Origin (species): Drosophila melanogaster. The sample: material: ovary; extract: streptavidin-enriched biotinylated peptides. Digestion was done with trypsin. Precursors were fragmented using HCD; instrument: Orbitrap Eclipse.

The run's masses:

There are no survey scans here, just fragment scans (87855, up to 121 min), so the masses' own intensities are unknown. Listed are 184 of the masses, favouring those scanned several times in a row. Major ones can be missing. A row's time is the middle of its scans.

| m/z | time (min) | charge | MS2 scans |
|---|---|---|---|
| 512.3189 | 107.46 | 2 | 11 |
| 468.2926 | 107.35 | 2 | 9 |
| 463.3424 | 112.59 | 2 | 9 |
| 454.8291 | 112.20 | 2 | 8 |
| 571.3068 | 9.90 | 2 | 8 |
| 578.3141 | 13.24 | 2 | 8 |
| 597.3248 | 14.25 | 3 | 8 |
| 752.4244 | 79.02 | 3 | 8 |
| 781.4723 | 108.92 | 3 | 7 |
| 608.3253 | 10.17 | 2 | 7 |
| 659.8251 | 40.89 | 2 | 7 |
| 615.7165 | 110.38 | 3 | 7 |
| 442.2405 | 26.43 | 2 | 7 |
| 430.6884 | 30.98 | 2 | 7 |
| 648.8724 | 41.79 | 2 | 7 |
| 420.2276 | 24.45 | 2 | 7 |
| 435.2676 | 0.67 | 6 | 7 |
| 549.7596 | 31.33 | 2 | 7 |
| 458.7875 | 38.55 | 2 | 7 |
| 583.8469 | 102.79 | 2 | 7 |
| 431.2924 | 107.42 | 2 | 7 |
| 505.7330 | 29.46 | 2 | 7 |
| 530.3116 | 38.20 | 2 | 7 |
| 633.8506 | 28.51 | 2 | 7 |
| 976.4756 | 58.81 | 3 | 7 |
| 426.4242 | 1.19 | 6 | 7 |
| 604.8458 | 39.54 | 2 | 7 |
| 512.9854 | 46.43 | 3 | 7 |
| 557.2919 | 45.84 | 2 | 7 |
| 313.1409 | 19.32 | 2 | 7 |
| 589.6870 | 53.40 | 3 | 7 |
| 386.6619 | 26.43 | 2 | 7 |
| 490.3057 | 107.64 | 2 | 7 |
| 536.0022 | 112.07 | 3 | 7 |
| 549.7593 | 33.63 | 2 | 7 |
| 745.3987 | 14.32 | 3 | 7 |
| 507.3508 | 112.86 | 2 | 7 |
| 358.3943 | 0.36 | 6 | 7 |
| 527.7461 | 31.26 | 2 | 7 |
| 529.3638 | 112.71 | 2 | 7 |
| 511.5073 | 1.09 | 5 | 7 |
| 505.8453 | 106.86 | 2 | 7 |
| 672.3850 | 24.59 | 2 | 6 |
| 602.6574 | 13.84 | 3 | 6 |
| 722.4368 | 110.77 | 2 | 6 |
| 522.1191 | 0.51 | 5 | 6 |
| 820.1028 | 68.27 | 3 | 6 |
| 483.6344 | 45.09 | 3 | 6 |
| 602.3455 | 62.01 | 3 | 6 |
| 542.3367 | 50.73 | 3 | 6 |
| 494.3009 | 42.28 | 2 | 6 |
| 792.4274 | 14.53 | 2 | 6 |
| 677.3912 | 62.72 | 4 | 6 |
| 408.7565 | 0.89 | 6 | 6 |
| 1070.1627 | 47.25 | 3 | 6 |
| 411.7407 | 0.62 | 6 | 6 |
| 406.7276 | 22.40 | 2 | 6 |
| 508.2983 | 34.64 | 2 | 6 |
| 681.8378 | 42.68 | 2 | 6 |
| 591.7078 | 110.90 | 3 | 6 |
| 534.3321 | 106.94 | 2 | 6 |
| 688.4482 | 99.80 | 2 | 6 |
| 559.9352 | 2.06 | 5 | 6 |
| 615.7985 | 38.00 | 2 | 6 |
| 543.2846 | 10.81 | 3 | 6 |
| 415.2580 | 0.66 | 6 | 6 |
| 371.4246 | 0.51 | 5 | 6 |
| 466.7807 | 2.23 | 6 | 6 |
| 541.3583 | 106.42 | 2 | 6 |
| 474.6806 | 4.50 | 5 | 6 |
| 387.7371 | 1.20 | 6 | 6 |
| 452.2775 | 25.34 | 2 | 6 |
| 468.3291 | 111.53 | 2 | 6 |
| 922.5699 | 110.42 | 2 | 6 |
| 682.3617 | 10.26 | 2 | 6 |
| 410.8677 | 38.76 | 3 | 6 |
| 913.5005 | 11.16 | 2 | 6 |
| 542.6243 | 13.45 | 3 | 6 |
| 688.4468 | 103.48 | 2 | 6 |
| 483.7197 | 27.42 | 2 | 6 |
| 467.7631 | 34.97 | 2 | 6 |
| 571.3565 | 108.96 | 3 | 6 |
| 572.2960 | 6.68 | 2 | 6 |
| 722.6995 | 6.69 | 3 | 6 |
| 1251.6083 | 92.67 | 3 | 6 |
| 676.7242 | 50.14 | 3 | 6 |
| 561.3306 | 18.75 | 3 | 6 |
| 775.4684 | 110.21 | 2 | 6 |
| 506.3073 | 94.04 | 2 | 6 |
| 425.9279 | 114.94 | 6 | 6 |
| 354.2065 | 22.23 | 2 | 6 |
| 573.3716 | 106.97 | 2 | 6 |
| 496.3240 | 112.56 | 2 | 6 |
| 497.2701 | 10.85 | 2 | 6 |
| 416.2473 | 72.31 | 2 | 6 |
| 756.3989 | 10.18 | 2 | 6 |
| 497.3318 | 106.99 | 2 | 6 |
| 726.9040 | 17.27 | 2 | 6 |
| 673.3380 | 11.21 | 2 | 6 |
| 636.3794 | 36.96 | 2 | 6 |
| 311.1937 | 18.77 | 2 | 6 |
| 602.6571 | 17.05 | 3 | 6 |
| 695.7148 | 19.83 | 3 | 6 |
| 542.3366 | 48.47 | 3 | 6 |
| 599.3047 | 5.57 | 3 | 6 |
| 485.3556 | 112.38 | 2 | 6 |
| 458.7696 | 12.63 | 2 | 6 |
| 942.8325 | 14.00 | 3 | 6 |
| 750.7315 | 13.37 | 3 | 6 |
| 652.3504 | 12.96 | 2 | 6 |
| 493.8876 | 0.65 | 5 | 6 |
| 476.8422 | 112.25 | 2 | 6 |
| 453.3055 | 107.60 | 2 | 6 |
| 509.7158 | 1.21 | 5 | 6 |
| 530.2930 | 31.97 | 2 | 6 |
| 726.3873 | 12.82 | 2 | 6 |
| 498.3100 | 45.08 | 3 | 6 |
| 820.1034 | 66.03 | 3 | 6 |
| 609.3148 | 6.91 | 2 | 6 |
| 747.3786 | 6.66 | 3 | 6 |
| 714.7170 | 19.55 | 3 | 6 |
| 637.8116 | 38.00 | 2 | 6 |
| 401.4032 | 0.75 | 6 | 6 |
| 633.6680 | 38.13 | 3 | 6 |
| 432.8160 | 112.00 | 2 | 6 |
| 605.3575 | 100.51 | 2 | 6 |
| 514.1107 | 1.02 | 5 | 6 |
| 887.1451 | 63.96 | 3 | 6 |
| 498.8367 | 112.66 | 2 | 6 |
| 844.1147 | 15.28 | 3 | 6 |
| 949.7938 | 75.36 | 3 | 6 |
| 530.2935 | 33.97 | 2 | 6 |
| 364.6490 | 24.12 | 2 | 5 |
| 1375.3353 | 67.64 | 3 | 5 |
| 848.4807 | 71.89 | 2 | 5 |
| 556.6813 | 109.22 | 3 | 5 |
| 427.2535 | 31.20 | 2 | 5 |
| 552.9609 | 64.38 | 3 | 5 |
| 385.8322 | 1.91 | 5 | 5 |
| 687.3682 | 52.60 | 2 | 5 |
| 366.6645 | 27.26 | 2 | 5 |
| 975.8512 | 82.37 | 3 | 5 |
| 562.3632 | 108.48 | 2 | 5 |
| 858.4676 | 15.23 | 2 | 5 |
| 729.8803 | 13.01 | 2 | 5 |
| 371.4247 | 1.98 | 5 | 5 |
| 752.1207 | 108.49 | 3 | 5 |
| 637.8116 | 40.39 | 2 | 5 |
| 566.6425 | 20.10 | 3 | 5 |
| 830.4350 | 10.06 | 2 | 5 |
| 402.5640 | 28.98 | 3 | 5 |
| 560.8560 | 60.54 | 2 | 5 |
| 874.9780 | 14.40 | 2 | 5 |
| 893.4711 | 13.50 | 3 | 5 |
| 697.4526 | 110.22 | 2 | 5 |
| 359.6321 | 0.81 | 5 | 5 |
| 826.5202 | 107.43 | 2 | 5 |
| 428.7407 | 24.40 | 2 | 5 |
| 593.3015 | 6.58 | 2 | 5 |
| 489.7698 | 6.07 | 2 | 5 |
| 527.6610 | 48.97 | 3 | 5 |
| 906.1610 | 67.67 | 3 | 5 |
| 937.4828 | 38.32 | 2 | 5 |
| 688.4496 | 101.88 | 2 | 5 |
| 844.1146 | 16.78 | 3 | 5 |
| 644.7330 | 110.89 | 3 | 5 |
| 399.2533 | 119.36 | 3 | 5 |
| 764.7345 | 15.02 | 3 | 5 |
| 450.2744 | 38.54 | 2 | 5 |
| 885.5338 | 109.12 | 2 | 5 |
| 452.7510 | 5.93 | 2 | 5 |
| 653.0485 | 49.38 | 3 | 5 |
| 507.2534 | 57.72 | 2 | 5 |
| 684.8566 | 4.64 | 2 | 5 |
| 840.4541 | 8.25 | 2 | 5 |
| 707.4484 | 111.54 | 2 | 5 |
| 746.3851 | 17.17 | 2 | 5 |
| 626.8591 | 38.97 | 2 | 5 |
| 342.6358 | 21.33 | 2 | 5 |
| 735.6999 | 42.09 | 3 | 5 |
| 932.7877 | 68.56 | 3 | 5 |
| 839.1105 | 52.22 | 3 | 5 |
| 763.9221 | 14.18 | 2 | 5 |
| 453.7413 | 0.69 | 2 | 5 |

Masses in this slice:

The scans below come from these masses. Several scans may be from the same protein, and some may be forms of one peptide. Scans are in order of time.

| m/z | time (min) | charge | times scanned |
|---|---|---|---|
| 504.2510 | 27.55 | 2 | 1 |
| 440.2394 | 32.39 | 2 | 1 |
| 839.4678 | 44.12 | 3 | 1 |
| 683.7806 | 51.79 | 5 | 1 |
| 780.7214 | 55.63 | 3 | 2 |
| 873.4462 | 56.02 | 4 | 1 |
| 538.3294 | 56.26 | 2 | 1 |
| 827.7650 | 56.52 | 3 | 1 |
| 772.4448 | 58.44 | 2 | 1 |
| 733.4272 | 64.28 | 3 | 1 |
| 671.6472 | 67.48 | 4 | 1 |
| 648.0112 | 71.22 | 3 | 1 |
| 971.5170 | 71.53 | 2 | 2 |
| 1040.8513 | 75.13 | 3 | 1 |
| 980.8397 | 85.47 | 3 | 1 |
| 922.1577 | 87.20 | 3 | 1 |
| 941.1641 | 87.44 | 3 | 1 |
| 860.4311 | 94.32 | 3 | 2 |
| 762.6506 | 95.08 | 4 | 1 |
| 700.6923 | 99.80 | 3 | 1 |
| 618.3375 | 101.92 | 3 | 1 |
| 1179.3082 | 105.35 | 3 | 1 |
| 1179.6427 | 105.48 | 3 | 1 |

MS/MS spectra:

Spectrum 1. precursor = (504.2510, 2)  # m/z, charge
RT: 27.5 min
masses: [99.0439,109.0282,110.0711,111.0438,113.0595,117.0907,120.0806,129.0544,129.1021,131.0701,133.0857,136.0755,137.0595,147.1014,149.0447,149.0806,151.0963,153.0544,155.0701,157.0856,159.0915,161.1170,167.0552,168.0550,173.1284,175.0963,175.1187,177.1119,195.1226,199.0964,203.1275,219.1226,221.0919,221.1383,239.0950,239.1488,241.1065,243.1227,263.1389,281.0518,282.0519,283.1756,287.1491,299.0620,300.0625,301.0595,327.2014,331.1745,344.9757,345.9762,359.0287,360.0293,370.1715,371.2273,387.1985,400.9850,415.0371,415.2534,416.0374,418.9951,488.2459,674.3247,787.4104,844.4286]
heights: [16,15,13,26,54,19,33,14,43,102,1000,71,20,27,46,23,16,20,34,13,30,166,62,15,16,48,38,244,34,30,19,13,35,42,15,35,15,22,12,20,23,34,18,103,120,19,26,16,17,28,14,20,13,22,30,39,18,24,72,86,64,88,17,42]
Match: YGLWTPDR, 90%
Source protein: IP19614p (CG13804-RA, B3DNC1)
Peak annotations: immonium Y (136.0755) | immonium W (159.0915) | y1+ (175.1187) | b2+ (221.0919) | y3-NH3+ (370.1715) | y3+ (387.1985) | y4+ (488.2459) | y5+ (674.3247) | y6+ (787.4104) | y7+ (844.4286)

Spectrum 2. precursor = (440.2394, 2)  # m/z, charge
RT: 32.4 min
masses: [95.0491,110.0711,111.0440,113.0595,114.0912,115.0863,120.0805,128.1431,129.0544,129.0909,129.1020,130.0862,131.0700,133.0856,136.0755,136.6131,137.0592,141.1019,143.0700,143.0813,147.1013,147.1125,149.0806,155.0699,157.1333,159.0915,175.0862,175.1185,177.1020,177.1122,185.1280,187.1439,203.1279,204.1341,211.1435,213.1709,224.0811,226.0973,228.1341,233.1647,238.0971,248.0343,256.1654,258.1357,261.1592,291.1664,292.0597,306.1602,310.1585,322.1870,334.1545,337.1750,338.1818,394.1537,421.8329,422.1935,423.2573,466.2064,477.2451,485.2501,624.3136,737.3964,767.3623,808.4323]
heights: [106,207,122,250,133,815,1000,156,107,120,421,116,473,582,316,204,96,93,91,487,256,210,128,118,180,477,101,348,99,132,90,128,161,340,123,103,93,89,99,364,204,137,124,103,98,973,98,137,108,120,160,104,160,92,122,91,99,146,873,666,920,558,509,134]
Match: AALFWSGK, 99%
Source protein: RE65032p (Q6AWP5)
Peak annotations: a2+ (115.0863) | immonium F (120.0805) | y1-H2O+ (129.1020) | y1-NH3+ (130.0862) | b2+ (143.0813) | y1+ (147.1125) | internal-AL-CO (157.1333) | immonium W (159.0915) | internal-AL (185.1280) | y2+ (204.1341) | internal-LF-CO (233.1647) | b3+ (256.1654) | internal-LF (261.1592) | y3+ (291.1664) | internal-FW-CO (306.1602) | internal-FW (334.1545) | y4+ (477.2451) | y5+ (624.3136) | y6+ (737.3964) | y7+ (808.4323)

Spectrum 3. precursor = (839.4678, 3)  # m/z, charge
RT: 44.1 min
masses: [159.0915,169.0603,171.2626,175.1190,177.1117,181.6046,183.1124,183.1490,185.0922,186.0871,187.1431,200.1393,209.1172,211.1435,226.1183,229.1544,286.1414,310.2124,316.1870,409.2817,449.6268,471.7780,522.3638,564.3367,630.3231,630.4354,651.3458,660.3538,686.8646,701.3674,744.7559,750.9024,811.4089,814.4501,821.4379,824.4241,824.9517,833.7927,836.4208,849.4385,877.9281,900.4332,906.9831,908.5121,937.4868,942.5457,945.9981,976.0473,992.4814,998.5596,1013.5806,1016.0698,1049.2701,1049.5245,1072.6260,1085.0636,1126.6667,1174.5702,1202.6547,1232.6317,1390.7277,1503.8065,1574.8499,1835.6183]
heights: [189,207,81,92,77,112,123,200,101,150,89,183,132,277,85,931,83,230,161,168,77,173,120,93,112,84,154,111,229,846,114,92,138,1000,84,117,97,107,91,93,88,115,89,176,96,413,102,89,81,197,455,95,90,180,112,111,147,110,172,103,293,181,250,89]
Match: LGDSIATRLAYGTALAKIGQNNLR, 90%
Source protein: transketolase (Tkt, Q9VHN7)
Peak annotations: y1+ (175.1190) | internal-GQ (186.0871) | internal-AK (200.1393) | b3+ (286.1414) | y8++ (471.7780) | b13-H2O++ (651.3458) | b13++ (660.3538) | b14-H2O++ (686.8646) | y6+ (701.3674) | b8+ (814.4501) | p-NH3+++ (833.7927) | b18++ (908.5121) | y8+ (942.5457) | b10+ (998.5596) | y9+ (1013.5806) | y19++ (1016.0698) | y20++ (1072.6260) | y10+ (1126.6667) | b14+ (1390.7277) | b15+ (1503.8065) | b16+ (1574.8499)

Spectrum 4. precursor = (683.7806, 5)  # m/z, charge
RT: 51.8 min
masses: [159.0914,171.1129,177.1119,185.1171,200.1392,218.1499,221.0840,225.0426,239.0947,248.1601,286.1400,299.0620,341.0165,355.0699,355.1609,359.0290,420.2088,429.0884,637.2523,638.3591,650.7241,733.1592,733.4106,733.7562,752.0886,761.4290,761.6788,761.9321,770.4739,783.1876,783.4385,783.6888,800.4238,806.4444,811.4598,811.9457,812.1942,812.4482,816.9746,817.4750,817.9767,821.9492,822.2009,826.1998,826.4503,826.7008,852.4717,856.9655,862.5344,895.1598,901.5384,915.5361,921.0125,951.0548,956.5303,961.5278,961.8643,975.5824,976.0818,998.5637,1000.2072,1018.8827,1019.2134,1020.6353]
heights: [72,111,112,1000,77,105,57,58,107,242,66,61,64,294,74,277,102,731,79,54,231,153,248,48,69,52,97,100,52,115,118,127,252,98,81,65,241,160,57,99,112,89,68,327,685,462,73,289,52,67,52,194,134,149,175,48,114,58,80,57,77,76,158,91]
Compared with scan 3, the neutral mass is about 898.49 Da heavier. The peaks in common include that scan's b3+ and b10+. Moved by the same mass, divided by the ion's charge: that scan's y8++ to 921.0125 (y17++ here).
Match: LGDSIATRLAYGTALAKIGQNNLRVVALDGDTK, 90%
Source protein: transketolase (Tkt, Q9VHN7)
Peak annotations: b2+ (171.1129) | y2+ (248.1601) | b3+ (286.1400) | b4-H2O+ (355.1609) | y4+ (420.2088) | y22+++ (752.0886) | y15++ (800.4238) | y23+++ (806.4444) | y16++ (856.9655) | y17++ (921.0125) | y18++ (956.5303) | b10+ (998.5637)

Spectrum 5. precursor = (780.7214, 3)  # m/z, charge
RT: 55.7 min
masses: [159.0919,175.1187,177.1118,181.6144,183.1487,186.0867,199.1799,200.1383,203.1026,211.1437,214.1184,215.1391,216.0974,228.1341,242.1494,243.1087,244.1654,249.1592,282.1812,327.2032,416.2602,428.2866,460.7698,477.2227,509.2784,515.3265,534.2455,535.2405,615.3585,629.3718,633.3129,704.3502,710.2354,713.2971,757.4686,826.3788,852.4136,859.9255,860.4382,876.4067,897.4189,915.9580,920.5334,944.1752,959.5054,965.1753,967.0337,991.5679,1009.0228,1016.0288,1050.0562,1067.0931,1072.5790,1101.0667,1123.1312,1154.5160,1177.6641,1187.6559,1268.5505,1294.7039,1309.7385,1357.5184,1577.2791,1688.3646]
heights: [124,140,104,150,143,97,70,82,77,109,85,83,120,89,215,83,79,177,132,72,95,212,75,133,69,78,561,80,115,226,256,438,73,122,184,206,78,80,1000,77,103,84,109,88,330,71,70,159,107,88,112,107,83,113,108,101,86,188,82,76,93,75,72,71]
Match: YIEC[Carbamidomethyl]FIAEQNLVGVAVGAAC[Carbamidomethyl]R, 99%
Source protein: transketolase (Tkt, Q9VHN7)
Peak annotations: y1+ (175.1187) | internal-NL-CO (200.1383) | internal-NL (228.1341) | internal-QN (243.1087) | a2+ (249.1592) | internal-NLV (327.2032) | y4+ (477.2227) | y5+ (534.2455) | y6+ (633.3129) | y7+ (704.3502) | b5+ (713.2971) | b6+ (826.3788) | y9+ (860.4382) | b7+ (897.4189) | y10+ (959.5054) | b9+ (1154.5160) | b10+ (1268.5505)

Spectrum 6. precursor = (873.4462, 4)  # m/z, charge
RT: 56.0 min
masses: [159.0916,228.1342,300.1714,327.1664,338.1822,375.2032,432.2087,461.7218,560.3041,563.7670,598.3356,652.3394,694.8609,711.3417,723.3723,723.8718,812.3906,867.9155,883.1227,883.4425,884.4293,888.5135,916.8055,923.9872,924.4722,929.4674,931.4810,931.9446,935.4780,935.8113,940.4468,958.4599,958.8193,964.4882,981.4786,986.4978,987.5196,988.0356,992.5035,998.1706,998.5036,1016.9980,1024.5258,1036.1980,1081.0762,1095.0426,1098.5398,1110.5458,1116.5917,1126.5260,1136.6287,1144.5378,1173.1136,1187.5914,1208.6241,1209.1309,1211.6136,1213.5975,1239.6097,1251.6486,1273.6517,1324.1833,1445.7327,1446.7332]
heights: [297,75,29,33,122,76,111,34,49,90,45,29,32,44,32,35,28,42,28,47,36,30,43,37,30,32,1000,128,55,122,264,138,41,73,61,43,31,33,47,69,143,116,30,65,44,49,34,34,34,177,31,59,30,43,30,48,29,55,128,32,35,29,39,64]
Match: LNFIDVGTGSLGQGVAVGAGMAYVGKNFDKADYR, 90%
Source protein: transketolase (Tkt, Q9VHN7)
Peak annotations: b2+ (228.1342) | y2+ (338.1822) | b3+ (375.2032) | y5+ (652.3394) | y15++ (867.9155) | y17++ (931.9446) | y18++ (981.4786) | b10-H2O+ (986.4978) | y19++ (1016.9980) | y21++ (1095.0426) | y23++ (1187.5914) | y10+ (1213.5975)

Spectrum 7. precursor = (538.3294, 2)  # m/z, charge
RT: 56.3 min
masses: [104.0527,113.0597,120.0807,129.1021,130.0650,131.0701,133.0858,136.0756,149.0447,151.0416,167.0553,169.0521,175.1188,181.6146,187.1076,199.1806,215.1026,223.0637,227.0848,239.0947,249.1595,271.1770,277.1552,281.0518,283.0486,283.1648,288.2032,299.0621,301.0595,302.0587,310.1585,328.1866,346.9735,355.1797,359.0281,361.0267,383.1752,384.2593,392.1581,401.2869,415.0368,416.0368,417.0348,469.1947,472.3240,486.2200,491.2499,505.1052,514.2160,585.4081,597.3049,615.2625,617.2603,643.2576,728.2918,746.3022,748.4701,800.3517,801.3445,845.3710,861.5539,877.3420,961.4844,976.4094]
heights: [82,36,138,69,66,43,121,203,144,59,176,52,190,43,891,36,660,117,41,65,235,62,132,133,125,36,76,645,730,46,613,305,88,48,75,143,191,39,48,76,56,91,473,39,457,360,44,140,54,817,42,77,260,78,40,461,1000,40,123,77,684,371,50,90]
Match: DVLYIALIR, 99%
Source protein: IP19614p (CG13804-RA, B3DNC1)
Peak annotations: immonium Y (136.0756) | y1+ (175.1188) | a2+ (187.1076) | b2+ (215.1026) | internal-LY-CO (249.1595) | y2-NH3+ (271.1770) | internal-LY (277.1552) | y2+ (288.2032) | b3+ (328.1866) | y3-NH3+ (384.2593) | y3+ (401.2869) | y4+ (472.3240) | b4+ (491.2499) | y5+ (585.4081) | y6+ (748.4701) | y7+ (861.5539)

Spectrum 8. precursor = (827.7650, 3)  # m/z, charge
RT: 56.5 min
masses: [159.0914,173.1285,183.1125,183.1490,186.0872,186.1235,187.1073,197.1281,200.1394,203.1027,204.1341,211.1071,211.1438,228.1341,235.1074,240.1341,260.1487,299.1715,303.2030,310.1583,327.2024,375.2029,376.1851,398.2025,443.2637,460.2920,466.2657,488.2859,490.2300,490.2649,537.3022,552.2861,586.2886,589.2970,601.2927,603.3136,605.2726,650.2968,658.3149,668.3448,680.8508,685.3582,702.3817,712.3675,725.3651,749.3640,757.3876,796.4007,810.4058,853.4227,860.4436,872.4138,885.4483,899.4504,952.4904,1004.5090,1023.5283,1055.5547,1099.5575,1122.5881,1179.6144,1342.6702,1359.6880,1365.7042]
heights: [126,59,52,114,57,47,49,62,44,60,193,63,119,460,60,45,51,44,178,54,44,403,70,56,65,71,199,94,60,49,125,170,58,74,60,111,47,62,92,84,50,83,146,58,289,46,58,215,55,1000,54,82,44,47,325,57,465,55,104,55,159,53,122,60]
Match: LNFIDVGTGSLGQGVAVGAGMAYVGK, 99%
Source protein: transketolase (Tkt, Q9VHN7)
Peak annotations: internal-GQ (186.0872) | y2-H2O+ (186.1235) | y2-NH3+ (187.1073) | a2+ (200.1394) | y2+ (204.1341) | b2-NH3+ (211.1071) | b2+ (228.1341) | internal-AY (235.1074) | internal-LGQ (299.1715) | y3+ (303.2030) | internal-GVAV (327.2024) | b3+ (375.2029) | internal-FID (376.1851) | a4+ (460.2920) | y4+ (466.2657) | b4+ (488.2859) | internal-NFID (490.2300) | y5+ (537.3022) | b5-NH3+ (586.2886) | b5+ (603.3136) | y6+ (668.3448) | b6-NH3+ (685.3582) | b6+ (702.3817) | y7+ (725.3651) | y8+ (796.4007) | y9+ (853.4227) | b8+ (860.4436) | y10+ (952.4904) | b10+ (1004.5090) | y11+ (1023.5283) | y12+ (1122.5881) | y13+ (1179.6144) | b14-NH3+ (1342.6702) | b14+ (1359.6880)

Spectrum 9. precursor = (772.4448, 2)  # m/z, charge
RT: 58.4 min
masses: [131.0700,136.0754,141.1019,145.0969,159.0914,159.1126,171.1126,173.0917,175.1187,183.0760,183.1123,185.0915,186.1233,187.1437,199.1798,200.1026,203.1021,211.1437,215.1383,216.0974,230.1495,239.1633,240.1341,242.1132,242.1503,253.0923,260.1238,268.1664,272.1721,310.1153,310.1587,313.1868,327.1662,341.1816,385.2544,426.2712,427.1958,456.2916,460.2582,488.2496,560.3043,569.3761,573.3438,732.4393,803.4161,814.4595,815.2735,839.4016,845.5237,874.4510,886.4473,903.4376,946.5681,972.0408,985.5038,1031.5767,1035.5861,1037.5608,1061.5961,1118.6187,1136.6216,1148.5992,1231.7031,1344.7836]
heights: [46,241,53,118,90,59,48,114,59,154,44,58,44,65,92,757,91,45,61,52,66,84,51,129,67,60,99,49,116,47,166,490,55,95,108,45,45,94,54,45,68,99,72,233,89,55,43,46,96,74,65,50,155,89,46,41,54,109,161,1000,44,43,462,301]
Match: AQLIGDTIYLALPR, 99%
Source protein: IP19614p (CG13804-RA, B3DNC1)
Peak annotations: immonium Y (136.0754) | internal-IG (171.1126) | y1+ (175.1187) | b2-NH3+ (183.0760) | internal-TI-CO (187.1437) | b2+ (200.1026) | internal-LP (211.1437) | internal-TI (215.1383) | internal-QL (242.1503) | y2+ (272.1721) | b3+ (313.1868) | y3+ (385.2544) | b4+ (426.2712) | y4+ (456.2916) | y5+ (569.3761) | y6+ (732.4393) | y7+ (845.5237) | y8+ (946.5681) | y9+ (1061.5961) | y10+ (1118.6187) | y11+ (1231.7031) | y12+ (1344.7836)

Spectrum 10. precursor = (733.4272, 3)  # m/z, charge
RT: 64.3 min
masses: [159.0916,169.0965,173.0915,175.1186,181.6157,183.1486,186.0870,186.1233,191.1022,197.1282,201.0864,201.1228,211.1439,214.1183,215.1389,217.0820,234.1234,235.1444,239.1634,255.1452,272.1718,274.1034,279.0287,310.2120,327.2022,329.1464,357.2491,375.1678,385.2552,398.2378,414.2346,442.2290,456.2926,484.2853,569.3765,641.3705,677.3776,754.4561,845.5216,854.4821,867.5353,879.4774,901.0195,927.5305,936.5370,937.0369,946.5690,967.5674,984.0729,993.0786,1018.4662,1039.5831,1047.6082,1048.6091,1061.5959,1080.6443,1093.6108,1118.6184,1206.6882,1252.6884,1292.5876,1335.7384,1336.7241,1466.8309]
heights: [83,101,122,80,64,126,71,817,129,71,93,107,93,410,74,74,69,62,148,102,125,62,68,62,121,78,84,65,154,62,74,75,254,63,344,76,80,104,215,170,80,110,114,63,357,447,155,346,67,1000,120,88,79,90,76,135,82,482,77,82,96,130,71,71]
Compared with scan 9, the neutral mass is about 654.38 Da heavier. Recurring here: scan 9's y2+, y3+, y4+, y5+, y7+, y8+, y9+ and y10+. Shifted by that mass: scan 9's b2+ to 854.4821 (b8+ here), b3+ to 967.5674 (b9+ here), b4+ to 1080.6443 (b10+ here).
Match: NVIATRAQLIGDTIYLALPR, 99%
Source protein: IP19614p (CG13804-RA, B3DNC1)
Peak annotations: internal-AT (173.0915) | y1+ (175.1186) | internal-LP-CO (183.1486) | a2+ (186.1233) | internal-TI-H2O (197.1282) | internal-LP (211.1439) | b2+ (214.1183) | internal-TI (215.1389) | internal-DT (217.0820) | y2-NH3+ (255.1452) | y2+ (272.1718) | internal-GDT (274.1034) | b3+ (327.2022) | y3+ (385.2552) | b4+ (398.2378) | y4+ (456.2926) | b9++ (484.2853) | y5+ (569.3765) | b13++ (677.3776) | y7+ (845.5216) | b8+ (854.4821) | y16++ (901.0195) | y17-H2O++ (927.5305) | y17++ (936.5370) | y17++ 13C (937.0369) | y8+ (946.5690) | b9+ (967.5674) | y18-H2O++ (984.0729) | y18++ (993.0786) | y9+ (1061.5959) | b10+ (1080.6443) | y10+ (1118.6184) | b12+ (1252.6884) | b13-H2O+ (1335.7384) | b13-NH3+ (1336.7241) | b14+ (1466.8309)

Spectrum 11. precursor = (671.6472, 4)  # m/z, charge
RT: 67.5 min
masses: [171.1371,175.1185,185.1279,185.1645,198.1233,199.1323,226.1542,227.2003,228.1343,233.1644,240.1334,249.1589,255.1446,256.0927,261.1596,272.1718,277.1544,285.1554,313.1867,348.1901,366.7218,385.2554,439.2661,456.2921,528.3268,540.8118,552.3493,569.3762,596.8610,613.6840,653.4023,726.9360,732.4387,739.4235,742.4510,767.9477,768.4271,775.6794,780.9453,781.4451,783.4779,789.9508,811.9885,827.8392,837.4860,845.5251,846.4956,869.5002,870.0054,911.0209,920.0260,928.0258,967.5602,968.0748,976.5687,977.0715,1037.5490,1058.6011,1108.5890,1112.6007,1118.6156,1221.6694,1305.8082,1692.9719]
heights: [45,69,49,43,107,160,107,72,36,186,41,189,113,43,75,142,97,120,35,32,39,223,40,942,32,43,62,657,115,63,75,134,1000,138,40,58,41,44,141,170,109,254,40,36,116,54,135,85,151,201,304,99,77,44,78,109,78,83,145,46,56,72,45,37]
Compared with scan 10, this peptide measures about 485.30 Da heavier. Recurring here: that scan's y1+, y2+, y3+, y4+, y5+, y7+ and y10+. Moved by the same mass, divided by the ion's charge: scan 10's b9++ to 726.9360 (b13++ here), b13++ to 920.0260 (b17++ here).
Match: FIPKNVIATRAQLIGDTIYLALPR, 99%
Source protein: IP19614p (CG13804-RA, B3DNC1)
Peak annotations: y1+ (175.1185) | internal-IA (185.1279) | internal-PK (226.1542) | a2+ (233.1644) | internal-IY-CO (249.1589) | y2-NH3+ (255.1446) | b2+ (261.1596) | y2+ (272.1718) | internal-IY (277.1544) | internal-AQL (313.1867) | internal-YLA (348.1901) | y6++ (366.7218) | y3+ (385.2554) | y4-NH3+ (439.2661) | y4+ (456.2921) | y5-NH3+ (552.3493) | y5+ (569.3762) | b17+++ (613.6840) | b13++ (726.9360) | y6+ (732.4387) | b14++ (783.4779) | b15++ (811.9885) | y7+ (845.5251) | b16++ (869.5002) | b16++ 13C (870.0054) | b17-H2O++ (911.0209) | b17++ (920.0260) | y17-NH3++ (928.0258) | b9-NH3+ (967.5602) | b18++ (976.5687) | b18++ 13C (977.0715) | y10+ (1118.6156)

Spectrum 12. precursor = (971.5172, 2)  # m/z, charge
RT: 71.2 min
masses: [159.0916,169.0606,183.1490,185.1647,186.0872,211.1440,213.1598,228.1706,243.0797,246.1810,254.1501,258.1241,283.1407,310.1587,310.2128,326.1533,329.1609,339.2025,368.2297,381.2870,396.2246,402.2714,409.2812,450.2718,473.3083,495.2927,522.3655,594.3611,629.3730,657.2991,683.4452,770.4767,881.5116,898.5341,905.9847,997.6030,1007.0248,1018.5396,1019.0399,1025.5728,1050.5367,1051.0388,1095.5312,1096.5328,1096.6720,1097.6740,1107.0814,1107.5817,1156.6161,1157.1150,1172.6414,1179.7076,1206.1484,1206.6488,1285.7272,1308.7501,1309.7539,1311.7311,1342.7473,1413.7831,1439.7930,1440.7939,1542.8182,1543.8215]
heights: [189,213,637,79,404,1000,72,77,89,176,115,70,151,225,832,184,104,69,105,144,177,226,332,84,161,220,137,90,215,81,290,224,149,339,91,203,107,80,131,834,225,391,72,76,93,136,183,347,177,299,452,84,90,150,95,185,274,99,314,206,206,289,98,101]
Match: AAWAEAGLFPIADLNNLR, 90%
Source protein: transketolase (Tkt, Q9VHN7)
Peak annotations: immonium W (159.0916) | b3+ (329.1609) | y5+ (629.3730) | b7+ (657.2991) | y9+ (1025.5728) | y10+ (1172.6414) | y11+ (1285.7272) | y12+ (1342.7473) | y13+ (1413.7831) | y14+ (1542.8182) | y14+ 13C (1543.8215)

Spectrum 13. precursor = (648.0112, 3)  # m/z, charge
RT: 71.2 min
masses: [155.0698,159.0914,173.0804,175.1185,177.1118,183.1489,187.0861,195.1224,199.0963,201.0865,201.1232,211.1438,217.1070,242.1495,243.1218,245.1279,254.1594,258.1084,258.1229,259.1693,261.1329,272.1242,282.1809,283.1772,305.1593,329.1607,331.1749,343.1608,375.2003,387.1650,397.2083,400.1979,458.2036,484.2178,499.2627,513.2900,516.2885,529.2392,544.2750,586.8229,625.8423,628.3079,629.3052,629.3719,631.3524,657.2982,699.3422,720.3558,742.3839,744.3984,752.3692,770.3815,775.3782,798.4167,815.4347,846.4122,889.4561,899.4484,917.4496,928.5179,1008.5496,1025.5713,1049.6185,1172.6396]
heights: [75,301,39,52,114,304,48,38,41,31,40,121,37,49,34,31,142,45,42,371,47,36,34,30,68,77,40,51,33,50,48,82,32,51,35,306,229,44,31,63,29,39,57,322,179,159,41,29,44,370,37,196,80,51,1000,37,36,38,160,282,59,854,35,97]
The same neutral mass as scan 12, in a different charge state and at about the same time. Shared peaks include that scan's b3+, b7+, y5+, y9+ and y10+.
Match: AAWAEAGLFPIADLNNLR, 99%
Source protein: transketolase (Tkt, Q9VHN7)
Peak annotations: immonium W (159.0914) | y1+ (175.1185) | internal-PI-CO (183.1489) | internal-AE (201.0865) | internal-PI (211.1438) | internal-AGL (242.1495) | internal-FP (245.1279) | internal-EAG (258.1084) | internal-AW (258.1229) | internal-AEA (272.1242) | internal-PIA (282.1809) | b3+ (329.1607) | internal-DLN (343.1608) | internal-WAE (387.1650) | internal-PIAD (397.2083) | b4+ (400.1979) | internal-AWAE (458.2036) | y4-NH3+ (499.2627) | y9++ (513.2900) | y4+ (516.2885) | b5+ (529.2392) | y10++ (586.8229) | a7+ (629.3052) | y5+ (629.3719) | b7+ (657.2982) | a8+ (742.3839) | y6+ (744.3984) | b8-H2O+ (752.3692) | b8+ (770.3815) | y7+ (815.4347) | a9+ (889.4561) | b9+ (917.4496) | y8+ (928.5179) | y9-NH3+ (1008.5496) | y9+ (1025.5713) | y10+ (1172.6396)

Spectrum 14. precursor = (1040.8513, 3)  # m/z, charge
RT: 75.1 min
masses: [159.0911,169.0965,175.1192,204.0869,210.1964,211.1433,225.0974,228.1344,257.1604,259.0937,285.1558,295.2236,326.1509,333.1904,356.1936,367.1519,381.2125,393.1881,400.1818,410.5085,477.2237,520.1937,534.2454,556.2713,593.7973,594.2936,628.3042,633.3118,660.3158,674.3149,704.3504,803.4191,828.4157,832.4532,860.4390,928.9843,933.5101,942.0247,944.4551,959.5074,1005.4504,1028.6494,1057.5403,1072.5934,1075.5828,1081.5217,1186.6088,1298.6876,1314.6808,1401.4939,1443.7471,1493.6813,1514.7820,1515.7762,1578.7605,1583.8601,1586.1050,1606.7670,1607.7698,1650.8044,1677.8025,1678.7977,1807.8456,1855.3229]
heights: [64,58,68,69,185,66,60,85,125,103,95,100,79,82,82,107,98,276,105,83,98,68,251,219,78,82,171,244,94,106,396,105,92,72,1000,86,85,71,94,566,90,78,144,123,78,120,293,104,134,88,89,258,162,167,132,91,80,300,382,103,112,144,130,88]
Relative to scan 5, the neutral mass is about 780.39 Da heavier. Recurring here: that scan's y1+, y4+, y5+, y6+, y7+, y9+ and y10+. Shifted by that mass: that scan's b5+ to 1493.6813 (b11+ here), b6+ to 1606.7670 (b12+ here), b7+ to 1677.8025 (b13+ here).
Match: [Carbamidomethyl]-NLDPQRYIEC[Carbamidomethyl]FIAEQNLVGVAVGAAC[Carbamidomethyl]R, 60%
Source protein: transketolase (Tkt, Q9VHN7), if the peptide is right
Peak annotations: y1+ (175.1192) | internal-NL (228.1344) | a2+ (257.1604) | b2+ (285.1558) | internal-QNL (356.1936) | b3+ (400.1818) | y4+ (477.2237) | y5+ (534.2454) | b9++ (593.7973) | b9++ 13C (594.2936) | y6+ (633.3118) | y7+ (704.3504) | y8+ (803.4191) | y9+ (860.4390) | b7+ (944.4551) | y10+ (959.5074) | b8+ (1057.5403) | y11+ (1072.5934) | b17++ (1081.5217) | y13+ (1314.6808) | y14+ (1443.7471) | b11+ (1493.6813) | y15+ (1514.7820) | y15+ 13C (1515.7762) | b12+ (1606.7670) | b12+ 13C (1607.7698) | b13+ (1677.8025) | b13+ 13C (1678.7977)

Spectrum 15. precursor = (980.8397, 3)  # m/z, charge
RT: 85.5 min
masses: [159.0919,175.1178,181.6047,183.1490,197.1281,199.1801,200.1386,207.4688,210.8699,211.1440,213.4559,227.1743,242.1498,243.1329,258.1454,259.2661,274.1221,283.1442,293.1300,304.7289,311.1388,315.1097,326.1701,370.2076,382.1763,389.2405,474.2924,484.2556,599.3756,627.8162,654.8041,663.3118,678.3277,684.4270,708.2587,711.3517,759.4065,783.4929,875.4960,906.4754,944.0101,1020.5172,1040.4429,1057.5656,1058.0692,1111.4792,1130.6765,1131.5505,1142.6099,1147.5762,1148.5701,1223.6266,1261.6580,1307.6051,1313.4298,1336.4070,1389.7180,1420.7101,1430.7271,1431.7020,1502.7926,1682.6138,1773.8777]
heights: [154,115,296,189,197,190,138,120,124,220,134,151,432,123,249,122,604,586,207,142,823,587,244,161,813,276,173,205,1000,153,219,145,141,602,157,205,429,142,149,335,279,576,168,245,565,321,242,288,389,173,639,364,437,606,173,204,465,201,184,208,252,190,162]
Match: IC[Carbamidomethyl]IDFYNNALTIIQLQNFC[Carbamidomethyl]PLLEK, 99%
Source protein: RE65032p (Q6AWP5)
Peak annotations: y2-H2O+ (258.1454) | b2+ (274.1221) | internal-QLQ (370.2076) | y3+ (389.2405) | internal-C[Carbamidomethyl]PLL (484.2556) | y5+ (599.3756) | y6+ (759.4065) | y7+ (906.4754) | y8+ (1020.5172) | b8+ (1040.4429) | b9+ (1111.4792) | y9-NH3+ (1131.5505) | y9+ (1148.5701) | y10+ (1261.6580) | b11-H2O+ (1307.6051) | y11+ (1389.7180) | y12+ (1502.7926)

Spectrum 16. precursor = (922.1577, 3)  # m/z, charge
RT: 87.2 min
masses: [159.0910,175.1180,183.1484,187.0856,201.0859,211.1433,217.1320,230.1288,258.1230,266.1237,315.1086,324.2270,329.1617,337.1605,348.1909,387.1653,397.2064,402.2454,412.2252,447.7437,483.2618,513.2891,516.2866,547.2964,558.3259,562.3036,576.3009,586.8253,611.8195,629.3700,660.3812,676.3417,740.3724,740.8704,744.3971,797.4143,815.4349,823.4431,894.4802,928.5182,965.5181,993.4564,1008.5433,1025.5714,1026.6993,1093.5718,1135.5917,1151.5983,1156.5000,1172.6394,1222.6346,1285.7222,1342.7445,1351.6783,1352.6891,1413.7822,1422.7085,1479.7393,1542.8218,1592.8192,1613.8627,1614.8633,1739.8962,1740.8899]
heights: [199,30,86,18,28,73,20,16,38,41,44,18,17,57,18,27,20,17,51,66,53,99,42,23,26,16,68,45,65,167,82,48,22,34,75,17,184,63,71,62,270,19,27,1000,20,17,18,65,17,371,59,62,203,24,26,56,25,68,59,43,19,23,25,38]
Compared with scan 12, this peptide measures about 822.43 Da heavier. The peaks in common include that scan's y5+, y9+, y10+, y11+, y12+, y13+ and y14+. Moved by the same mass: that scan's b3+ to 1151.5983 (b11+ here), b7+ to 1479.7393 (b15+ here).
Match: GHAAPILYAAWAEAGLFPIADLNNLR, 99%
Source protein: transketolase (Tkt, Q9VHN7)
Peak annotations: immonium W (159.0910) | y1+ (175.1180) | internal-PI-CO (183.1484) | internal-AE (201.0859) | internal-PI (211.1433) | internal-AW-CO (230.1288) | internal-AW (258.1230) | b3+ (266.1237) | internal-PIL (324.2270) | internal-AAW (329.1617) | b4+ (337.1605) | internal-LYA (348.1909) | internal-WAE (387.1653) | internal-PIAD (397.2064) | y3+ (402.2454) | b8++ (412.2252) | b9++ (447.7437) | b10++ (483.2618) | y9++ (513.2891) | y4+ (516.2866) | b6+ (547.2964) | internal-PILYA (558.3259) | b11++ (576.3009) | y10++ (586.8253) | b12++ (611.8195) | y5+ (629.3700) | b7+ (660.3812) | b13++ (676.3417) | b15++ (740.3724) | b15++ 13C (740.8704) | y6+ (744.3971) | y7+ (815.4349) | b8+ (823.4431) | b9+ (894.4802) | y8+ (928.5182) | b10+ (965.5181) | y9-NH3+ (1008.5433) | y9+ (1025.5714) | b11+ (1151.5983) | y10+ (1172.6394) | b12+ (1222.6346) | y11+ (1285.7222) | y12+ (1342.7445) | b13+ (1351.6783) | b13+ 13C (1352.6891) | y13+ (1413.7822) | b14+ (1422.7085) | b15+ (1479.7393) | y14+ (1542.8218) | b16+ (1592.8192) | y15+ (1613.8627) | y15+ 13C (1614.8633) | b17+ (1739.8962) | b17+ 13C (1740.8899)

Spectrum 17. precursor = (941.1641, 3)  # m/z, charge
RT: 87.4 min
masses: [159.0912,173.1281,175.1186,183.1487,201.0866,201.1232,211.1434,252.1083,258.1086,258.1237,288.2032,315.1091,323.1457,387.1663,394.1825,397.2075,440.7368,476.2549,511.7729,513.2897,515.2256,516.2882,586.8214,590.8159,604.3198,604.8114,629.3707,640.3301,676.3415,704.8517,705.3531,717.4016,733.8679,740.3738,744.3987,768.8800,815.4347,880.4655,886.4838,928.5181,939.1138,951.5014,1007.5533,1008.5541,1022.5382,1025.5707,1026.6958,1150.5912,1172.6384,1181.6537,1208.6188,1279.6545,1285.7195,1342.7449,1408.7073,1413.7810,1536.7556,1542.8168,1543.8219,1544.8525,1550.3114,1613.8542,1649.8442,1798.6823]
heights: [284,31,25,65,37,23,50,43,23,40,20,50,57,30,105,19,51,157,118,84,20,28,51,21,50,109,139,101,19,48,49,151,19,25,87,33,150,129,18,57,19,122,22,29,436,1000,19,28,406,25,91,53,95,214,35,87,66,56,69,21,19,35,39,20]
Match: [Carbamidomethyl]-GHAAPILYAAWAEAGLFPIADLNNLR, 45% / GH[Carbamidomethyl]AAPILYAAWAEAGLFPIADLNNLR, 25%
These differ only in where the modification sits.
Source protein: transketolase (Tkt, Q9VHN7), if the peptide is right
Peak annotations (best match): immonium W (159.0912) | y1+ (175.1186) | internal-PI-CO (183.1487) | internal-AE (201.0866) | internal-PI (211.1434) | b2+ (252.1083) | internal-EAG (258.1086) | internal-AW (258.1237) | y2+ (288.2032) | b3+ (323.1457) | internal-WAE (387.1663) | b4+ (394.1825) | internal-PIAD (397.2075) | b8++ (440.7368) | b9++ (476.2549) | b10++ (511.7729) | y9++ (513.2897) | y4+ (516.2882) | y10++ (586.8214) | b6+ (604.3198) | b11++ (604.8114) | y5+ (629.3707) | b12++ (640.3301) | b13++ (704.8517) | b13++ 13C (705.3531) | b7+ (717.4016) | b14++ (740.3738) | y6+ (744.3987) | b15++ (768.8800) | y7+ (815.4347) | b8+ (880.4655) | y8+ (928.5181) | b9+ (951.5014) | y9-H2O+ (1007.5533) | b10+ (1022.5382) | y9+ (1025.5707) | y10+ (1172.6384) | b11+ (1208.6188) | b12+ (1279.6545) | y11+ (1285.7195) | y12+ (1342.7449) | b13+ (1408.7073) | y13+ (1413.7810) | b15+ (1536.7556) | y14+ (1542.8168) | y14+ 13C (1543.8219) | y15+ (1613.8542) | b16+ (1649.8442)

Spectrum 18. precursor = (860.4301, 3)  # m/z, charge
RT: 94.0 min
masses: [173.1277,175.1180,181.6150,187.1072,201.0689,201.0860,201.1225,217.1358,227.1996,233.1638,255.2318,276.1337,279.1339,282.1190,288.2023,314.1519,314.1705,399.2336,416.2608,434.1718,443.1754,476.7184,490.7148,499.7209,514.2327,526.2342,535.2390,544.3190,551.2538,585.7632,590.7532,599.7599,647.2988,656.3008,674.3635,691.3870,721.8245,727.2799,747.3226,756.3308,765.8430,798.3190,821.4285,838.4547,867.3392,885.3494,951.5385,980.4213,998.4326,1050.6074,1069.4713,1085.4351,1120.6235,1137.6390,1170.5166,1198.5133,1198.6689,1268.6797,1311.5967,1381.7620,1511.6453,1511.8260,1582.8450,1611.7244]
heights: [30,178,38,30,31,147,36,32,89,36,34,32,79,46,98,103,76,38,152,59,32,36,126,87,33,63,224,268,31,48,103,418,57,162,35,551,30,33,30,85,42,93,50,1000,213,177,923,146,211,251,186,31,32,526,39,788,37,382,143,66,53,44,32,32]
Match: SGHPTSC[Carbamidomethyl]ASIAEIMSVLFFQQLR, 99%
Source protein: transketolase (Tkt, Q9VHN7)
Peak annotations: internal-SI-CO (173.1277) | y1+ (175.1180) | internal-SV (187.1072) | internal-AE (201.0860) | internal-SI (201.1225) | internal-FQ (276.1337) | b3+ (282.1190) | y2+ (288.2023) | internal-IAE (314.1705) | y3-NH3+ (399.2336) | y3+ (416.2608) | b9-H2O++ (434.1718) | b9++ (443.1754) | b10-H2O++ (490.7148) | b10++ (499.7209) | b11-H2O++ (526.2342) | b11++ (535.2390) | y4+ (544.3190) | b12-H2O++ (590.7532) | b12++ (599.7599) | b13-H2O++ (647.2988) | b13++ (656.3008) | y5-NH3+ (674.3635) | y5+ (691.3870) | b14++ (721.8245) | b7+ (727.2799) | b15-H2O++ (756.3308) | b8+ (798.3190) | y6-NH3+ (821.4285) | y6+ (838.4547) | b9-H2O+ (867.3392) | b9+ (885.3494) | y7+ (951.5385) | b10-H2O+ (980.4213) | b10+ (998.4326) | y8+ (1050.6074) | b11+ (1069.4713) | y9+ (1137.6390) | a12+ (1170.5166) | b12+ (1198.5133) | y10+ (1268.6797) | b13+ (1311.5967) | y11+ (1381.7620) | b15-H2O+ (1511.6453)

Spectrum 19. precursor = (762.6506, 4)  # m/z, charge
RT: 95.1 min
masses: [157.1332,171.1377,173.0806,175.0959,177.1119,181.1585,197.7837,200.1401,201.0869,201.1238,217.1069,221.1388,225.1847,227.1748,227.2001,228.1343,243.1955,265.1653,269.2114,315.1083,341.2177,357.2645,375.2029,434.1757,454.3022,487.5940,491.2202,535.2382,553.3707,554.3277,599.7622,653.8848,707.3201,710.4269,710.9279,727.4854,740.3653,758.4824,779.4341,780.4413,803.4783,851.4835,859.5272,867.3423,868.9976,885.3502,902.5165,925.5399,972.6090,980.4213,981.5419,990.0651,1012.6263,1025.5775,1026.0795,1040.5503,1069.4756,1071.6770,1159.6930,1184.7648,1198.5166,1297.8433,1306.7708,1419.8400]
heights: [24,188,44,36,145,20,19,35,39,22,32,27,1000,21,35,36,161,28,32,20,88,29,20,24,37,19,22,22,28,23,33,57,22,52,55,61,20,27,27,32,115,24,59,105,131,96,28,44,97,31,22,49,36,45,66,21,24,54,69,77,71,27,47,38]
Against scan 18, this peptide measures about 468.30 Da heavier. Recurring here: scan 18's b9+, b11+, b11++, b12+ and b12++. Shifted by that mass: scan 18's y4+ to 1012.6263 (y8+ here), y5+ to 1159.6930 (y9+ here), y6+ to 1306.7708 (y10+ here), y7+ to 1419.8400 (y11+ here).
Match: SGHPTSC[Carbamidomethyl]ASIAEIMSVLFFQQLRLNLK, 90%
Source protein: transketolase (Tkt, Q9VHN7)
Peak annotations: internal-LNL (341.2177) | b9-H2O++ (434.1757) | b11++ (535.2382) | b12++ (599.7622) | y10++ (653.8848) | y11++ (710.4269) | y11++ 13C (710.9279) | y13++ (803.4783) | b9-H2O+ (867.3423) | y14++ (868.9976) | b9+ (885.3502) | y15++ (925.5399) | b10-H2O+ (980.4213) | y16-NH3++ (981.5419) | y16++ (990.0651) | y8+ (1012.6263) | y17++ (1025.5775) | y17++ 13C (1026.0795) | b11+ (1069.4756) | y9+ (1159.6930) | b12+ (1198.5166) | y10+ (1306.7708) | y11+ (1419.8400)

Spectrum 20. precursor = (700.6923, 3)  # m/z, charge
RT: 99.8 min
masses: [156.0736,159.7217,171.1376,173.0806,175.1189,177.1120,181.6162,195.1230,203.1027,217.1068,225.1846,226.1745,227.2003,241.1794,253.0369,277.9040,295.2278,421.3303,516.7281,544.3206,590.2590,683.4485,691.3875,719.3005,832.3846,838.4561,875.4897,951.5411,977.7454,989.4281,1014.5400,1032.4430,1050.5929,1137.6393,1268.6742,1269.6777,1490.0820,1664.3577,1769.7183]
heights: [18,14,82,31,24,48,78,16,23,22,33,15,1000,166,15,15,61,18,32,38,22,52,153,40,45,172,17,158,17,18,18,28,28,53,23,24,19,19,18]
Relative to scan 18, the neutral mass is about 479.21 Da lighter. Shared peaks include that scan's y1+, y4+, y5+, y6+, y7+, y9+ and y10+. Shifted by that mass: that scan's b11+ to 590.2590 (b6+ here), b12+ to 719.3005 (b7+ here), b13+ to 832.3846 (b8+ here).
Match: SC[Carbamidomethyl]ASIAEIMSVLFFQQLR, 99%
Source protein: transketolase (Tkt, Q9VHN7)
Peak annotations: y1+ (175.1189) | y4+ (544.3206) | b6+ (590.2590) | y5+ (691.3875) | b7+ (719.3005) | b8+ (832.3846) | y6+ (838.4561) | y7+ (951.5411) | b10-H2O+ (1032.4430) | y9+ (1137.6393) | y10+ (1268.6742) | y10+ 13C (1269.6777)

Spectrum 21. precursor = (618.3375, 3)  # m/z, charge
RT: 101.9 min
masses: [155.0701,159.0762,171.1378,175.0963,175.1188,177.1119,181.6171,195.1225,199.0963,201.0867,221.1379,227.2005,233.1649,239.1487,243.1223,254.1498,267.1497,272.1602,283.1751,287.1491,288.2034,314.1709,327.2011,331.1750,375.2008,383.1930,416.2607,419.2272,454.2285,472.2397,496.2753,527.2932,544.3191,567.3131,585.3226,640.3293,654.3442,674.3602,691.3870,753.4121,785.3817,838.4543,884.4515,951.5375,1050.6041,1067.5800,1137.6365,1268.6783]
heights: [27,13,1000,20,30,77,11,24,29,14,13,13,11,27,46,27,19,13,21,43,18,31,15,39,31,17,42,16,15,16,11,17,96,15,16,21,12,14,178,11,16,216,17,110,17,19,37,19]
Relative to scan 20, the neutral mass is about 247.06 Da lighter. The peaks in common include scan 20's y1+, y4+, y5+, y6+, y7+, y9+ and y10+. Shifted by that mass: scan 20's b7+ to 472.2397 (b5+ here), b8+ to 585.3226 (b6+ here).
Match: ASIAEIMSVLFFQQLR, 99%
Source protein: transketolase (Tkt, Q9VHN7)
Peak annotations: b2+ (159.0762) | y1+ (175.1188) | b3-H2O+ (254.1498) | b3+ (272.1602) | y2+ (288.2034) | internal-IAE (314.1709) | y3+ (416.2607) | b5-H2O+ (454.2285) | b5+ (472.2397) | y4-NH3+ (527.2932) | y4+ (544.3191) | b6-H2O+ (567.3131) | b6+ (585.3226) | y5-NH3+ (674.3602) | y5+ (691.3870) | b8-H2O+ (785.3817) | y6+ (838.4543) | b9-H2O+ (884.4515) | y7+ (951.5375) | y8+ (1050.6041) | y9+ (1137.6365) | y10+ (1268.6783)

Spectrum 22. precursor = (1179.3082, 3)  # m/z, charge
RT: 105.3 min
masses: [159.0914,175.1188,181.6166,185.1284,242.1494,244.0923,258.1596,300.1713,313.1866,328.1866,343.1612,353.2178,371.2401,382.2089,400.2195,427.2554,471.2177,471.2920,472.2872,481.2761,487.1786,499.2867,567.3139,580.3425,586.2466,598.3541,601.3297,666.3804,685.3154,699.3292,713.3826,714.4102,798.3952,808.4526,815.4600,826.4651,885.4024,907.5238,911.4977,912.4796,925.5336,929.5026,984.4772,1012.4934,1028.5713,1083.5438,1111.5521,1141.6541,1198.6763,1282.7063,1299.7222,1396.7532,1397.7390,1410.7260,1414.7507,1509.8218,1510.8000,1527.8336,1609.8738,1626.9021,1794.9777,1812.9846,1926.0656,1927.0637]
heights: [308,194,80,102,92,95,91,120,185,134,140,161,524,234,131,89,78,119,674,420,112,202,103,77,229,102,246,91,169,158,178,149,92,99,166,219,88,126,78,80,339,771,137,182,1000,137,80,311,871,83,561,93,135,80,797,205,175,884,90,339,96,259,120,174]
Match: ALQSVVDLVVDQNEVLWVLDTGIVNTLETPVR as its M+1 isotope, 98%
Source protein: IP19614p (CG13804-RA, B3DNC1)
Peak annotations: immonium W (159.0914) | y1+ (175.1188) | b2+ (185.1284) | internal-LQ (242.1494) | internal-DQ (244.0923) | internal-LW (300.1713) | b3+ (313.1866) | internal-VDL (328.1866) | internal-VDQ (343.1612) | y3+ (371.2401) | b4-H2O+ (382.2089) | b4+ (400.2195) | internal-VVDL (427.2554) | internal-QNEV (471.2177) | a5+ (471.2920) | y4+ (472.2872) | b5-H2O+ (481.2761) | internal-DQNE (487.1786) | b5+ (499.2867) | b6-H2O+ (580.3425) | b6+ (598.3541) | y5+ (601.3297) | b7+ (713.3826) | y6+ (714.4102) | b8-H2O+ (808.4526) | y7+ (815.4600) | b8+ (826.4651) | b9-H2O+ (907.5238) | y8-H2O+ (911.4977) | y8-NH3+ (912.4796) | b9+ (925.5336) | y8+ (929.5026) | y9+ (1028.5713) | y10+ (1141.6541) | y11+ (1198.6763) | y12-NH3+ (1282.7063) | y12+ (1299.7222) | y13+ (1414.7507) | y14-H2O+ (1509.8218) | y14+ (1527.8336) | y15+ (1626.9021) | y16-H2O+ (1794.9777) | y16+ (1812.9846) | y17+ (1926.0656) | y17+ 13C (1927.0637)

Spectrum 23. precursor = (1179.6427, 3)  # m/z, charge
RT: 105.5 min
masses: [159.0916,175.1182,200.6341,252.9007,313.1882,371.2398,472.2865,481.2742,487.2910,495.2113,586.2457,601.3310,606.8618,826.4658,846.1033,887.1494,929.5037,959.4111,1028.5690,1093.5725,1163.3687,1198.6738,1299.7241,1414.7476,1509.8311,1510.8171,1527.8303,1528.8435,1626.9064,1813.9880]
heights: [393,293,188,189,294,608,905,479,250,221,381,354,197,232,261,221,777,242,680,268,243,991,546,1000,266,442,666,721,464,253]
Match: ALQSVVDLVVDQNEVLWVLDTGIVNTLETPVR as its M+2 isotope, 90%
Source protein: IP19614p (CG13804-RA, B3DNC1)
Peak annotations: immonium W (159.0916) | y1+ (175.1182) | b3+ (313.1882) | y3+ (371.2398) | y4+ (472.2865) | b5-H2O+ (481.2742) | y5+ (601.3310) | b8+ (826.4658) | y8+ (929.5037) | y9+ (1028.5690) | y11+ (1198.6738) | y12+ (1299.7241) | y13+ (1414.7476) | y14-H2O+ (1509.8311) | y14-NH3+ (1510.8171) | y14+ (1527.8303) | y14+ 13C (1528.8435) | y15+ (1626.9064)

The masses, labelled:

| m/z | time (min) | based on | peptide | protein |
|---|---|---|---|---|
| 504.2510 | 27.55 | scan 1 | YGLWTPDR | IP19614p (B3DNC1) |
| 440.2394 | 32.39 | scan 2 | AALFWSGK | RE65032p (Q6AWP5) |
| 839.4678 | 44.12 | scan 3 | LGDSIATRLAYGTALAKIGQNNLR | Tkt |
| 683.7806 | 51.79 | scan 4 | LGDSIATRLAYGTALAKIGQNNLRVVALDGDTK | Tkt |
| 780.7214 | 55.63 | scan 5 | YIEC[Carbamidomethyl]FIAEQNLVGVAVGAAC[Carbamidomethyl]R | Tkt |
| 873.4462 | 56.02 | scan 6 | LNFIDVGTGSLGQGVAVGAGMAYVGKNFDKADYR | Tkt |
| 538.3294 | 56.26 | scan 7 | DVLYIALIR | IP19614p (B3DNC1) |
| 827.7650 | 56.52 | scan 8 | LNFIDVGTGSLGQGVAVGAGMAYVGK | Tkt |
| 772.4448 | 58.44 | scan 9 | AQLIGDTIYLALPR | IP19614p (B3DNC1) |
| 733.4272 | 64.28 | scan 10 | NVIATRAQLIGDTIYLALPR | IP19614p (B3DNC1) |
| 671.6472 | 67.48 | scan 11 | FIPKNVIATRAQLIGDTIYLALPR | IP19614p (B3DNC1) |
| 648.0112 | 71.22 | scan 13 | AAWAEAGLFPIADLNNLR | Tkt |
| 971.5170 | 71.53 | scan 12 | AAWAEAGLFPIADLNNLR | Tkt |
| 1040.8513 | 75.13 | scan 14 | [Carbamidomethyl]-NLDPQRYIEC[Carbamidomethyl]FIAEQNLVGVAVGAAC[Carbamidomethyl]R (uncertain) | Tkt, if the peptide is right |
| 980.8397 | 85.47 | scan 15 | IC[Carbamidomethyl]IDFYNNALTIIQLQNFC[Carbamidomethyl]PLLEK | RE65032p (Q6AWP5) |
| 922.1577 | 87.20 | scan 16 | GHAAPILYAAWAEAGLFPIADLNNLR | Tkt |
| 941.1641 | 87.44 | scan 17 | [Carbamidomethyl]-GHAAPILYAAWAEAGLFPIADLNNLR (only a guess) | Tkt, if the peptide is right |
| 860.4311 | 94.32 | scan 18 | SGHPTSC[Carbamidomethyl]ASIAEIMSVLFFQQLR | Tkt |
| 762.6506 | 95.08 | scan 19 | SGHPTSC[Carbamidomethyl]ASIAEIMSVLFFQQLRLNLK | Tkt |
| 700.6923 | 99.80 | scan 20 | SC[Carbamidomethyl]ASIAEIMSVLFFQQLR | Tkt |
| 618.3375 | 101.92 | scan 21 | ASIAEIMSVLFFQQLR | Tkt |
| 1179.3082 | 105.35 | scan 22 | ALQSVVDLVVDQNEVLWVLDTGIVNTLETPVR as its M+1 isotope | IP19614p (B3DNC1) |
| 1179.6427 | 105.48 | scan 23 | ALQSVVDLVVDQNEVLWVLDTGIVNTLETPVR as its M+2 isotope | IP19614p (B3DNC1) |

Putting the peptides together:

- Scans 1, 7, 9, 10, 11, 22 and 23: 6 peptides of IP19614p (CG13804-RA, B3DNC1). These scans cover residues 40-47, 79-102, 141-172 and 256-264 of its 398 residues.
- Scans 2 and 15: 2 peptides of RE65032p (Q6AWP5). These scans cover residues 443-466 and 720-727 of its 841 residues.
- Scans 3, 4, 5, 6, 8, 12, 13, 16, 18, 19, 20 and 21: 11 peptides of transketolase (Tkt, Q9VHN7). These scans cover residues 34-60, 75-100, 114-147, 315-347 and 363-383 of its 626 residues. Scans 14 and 17 may belong here too.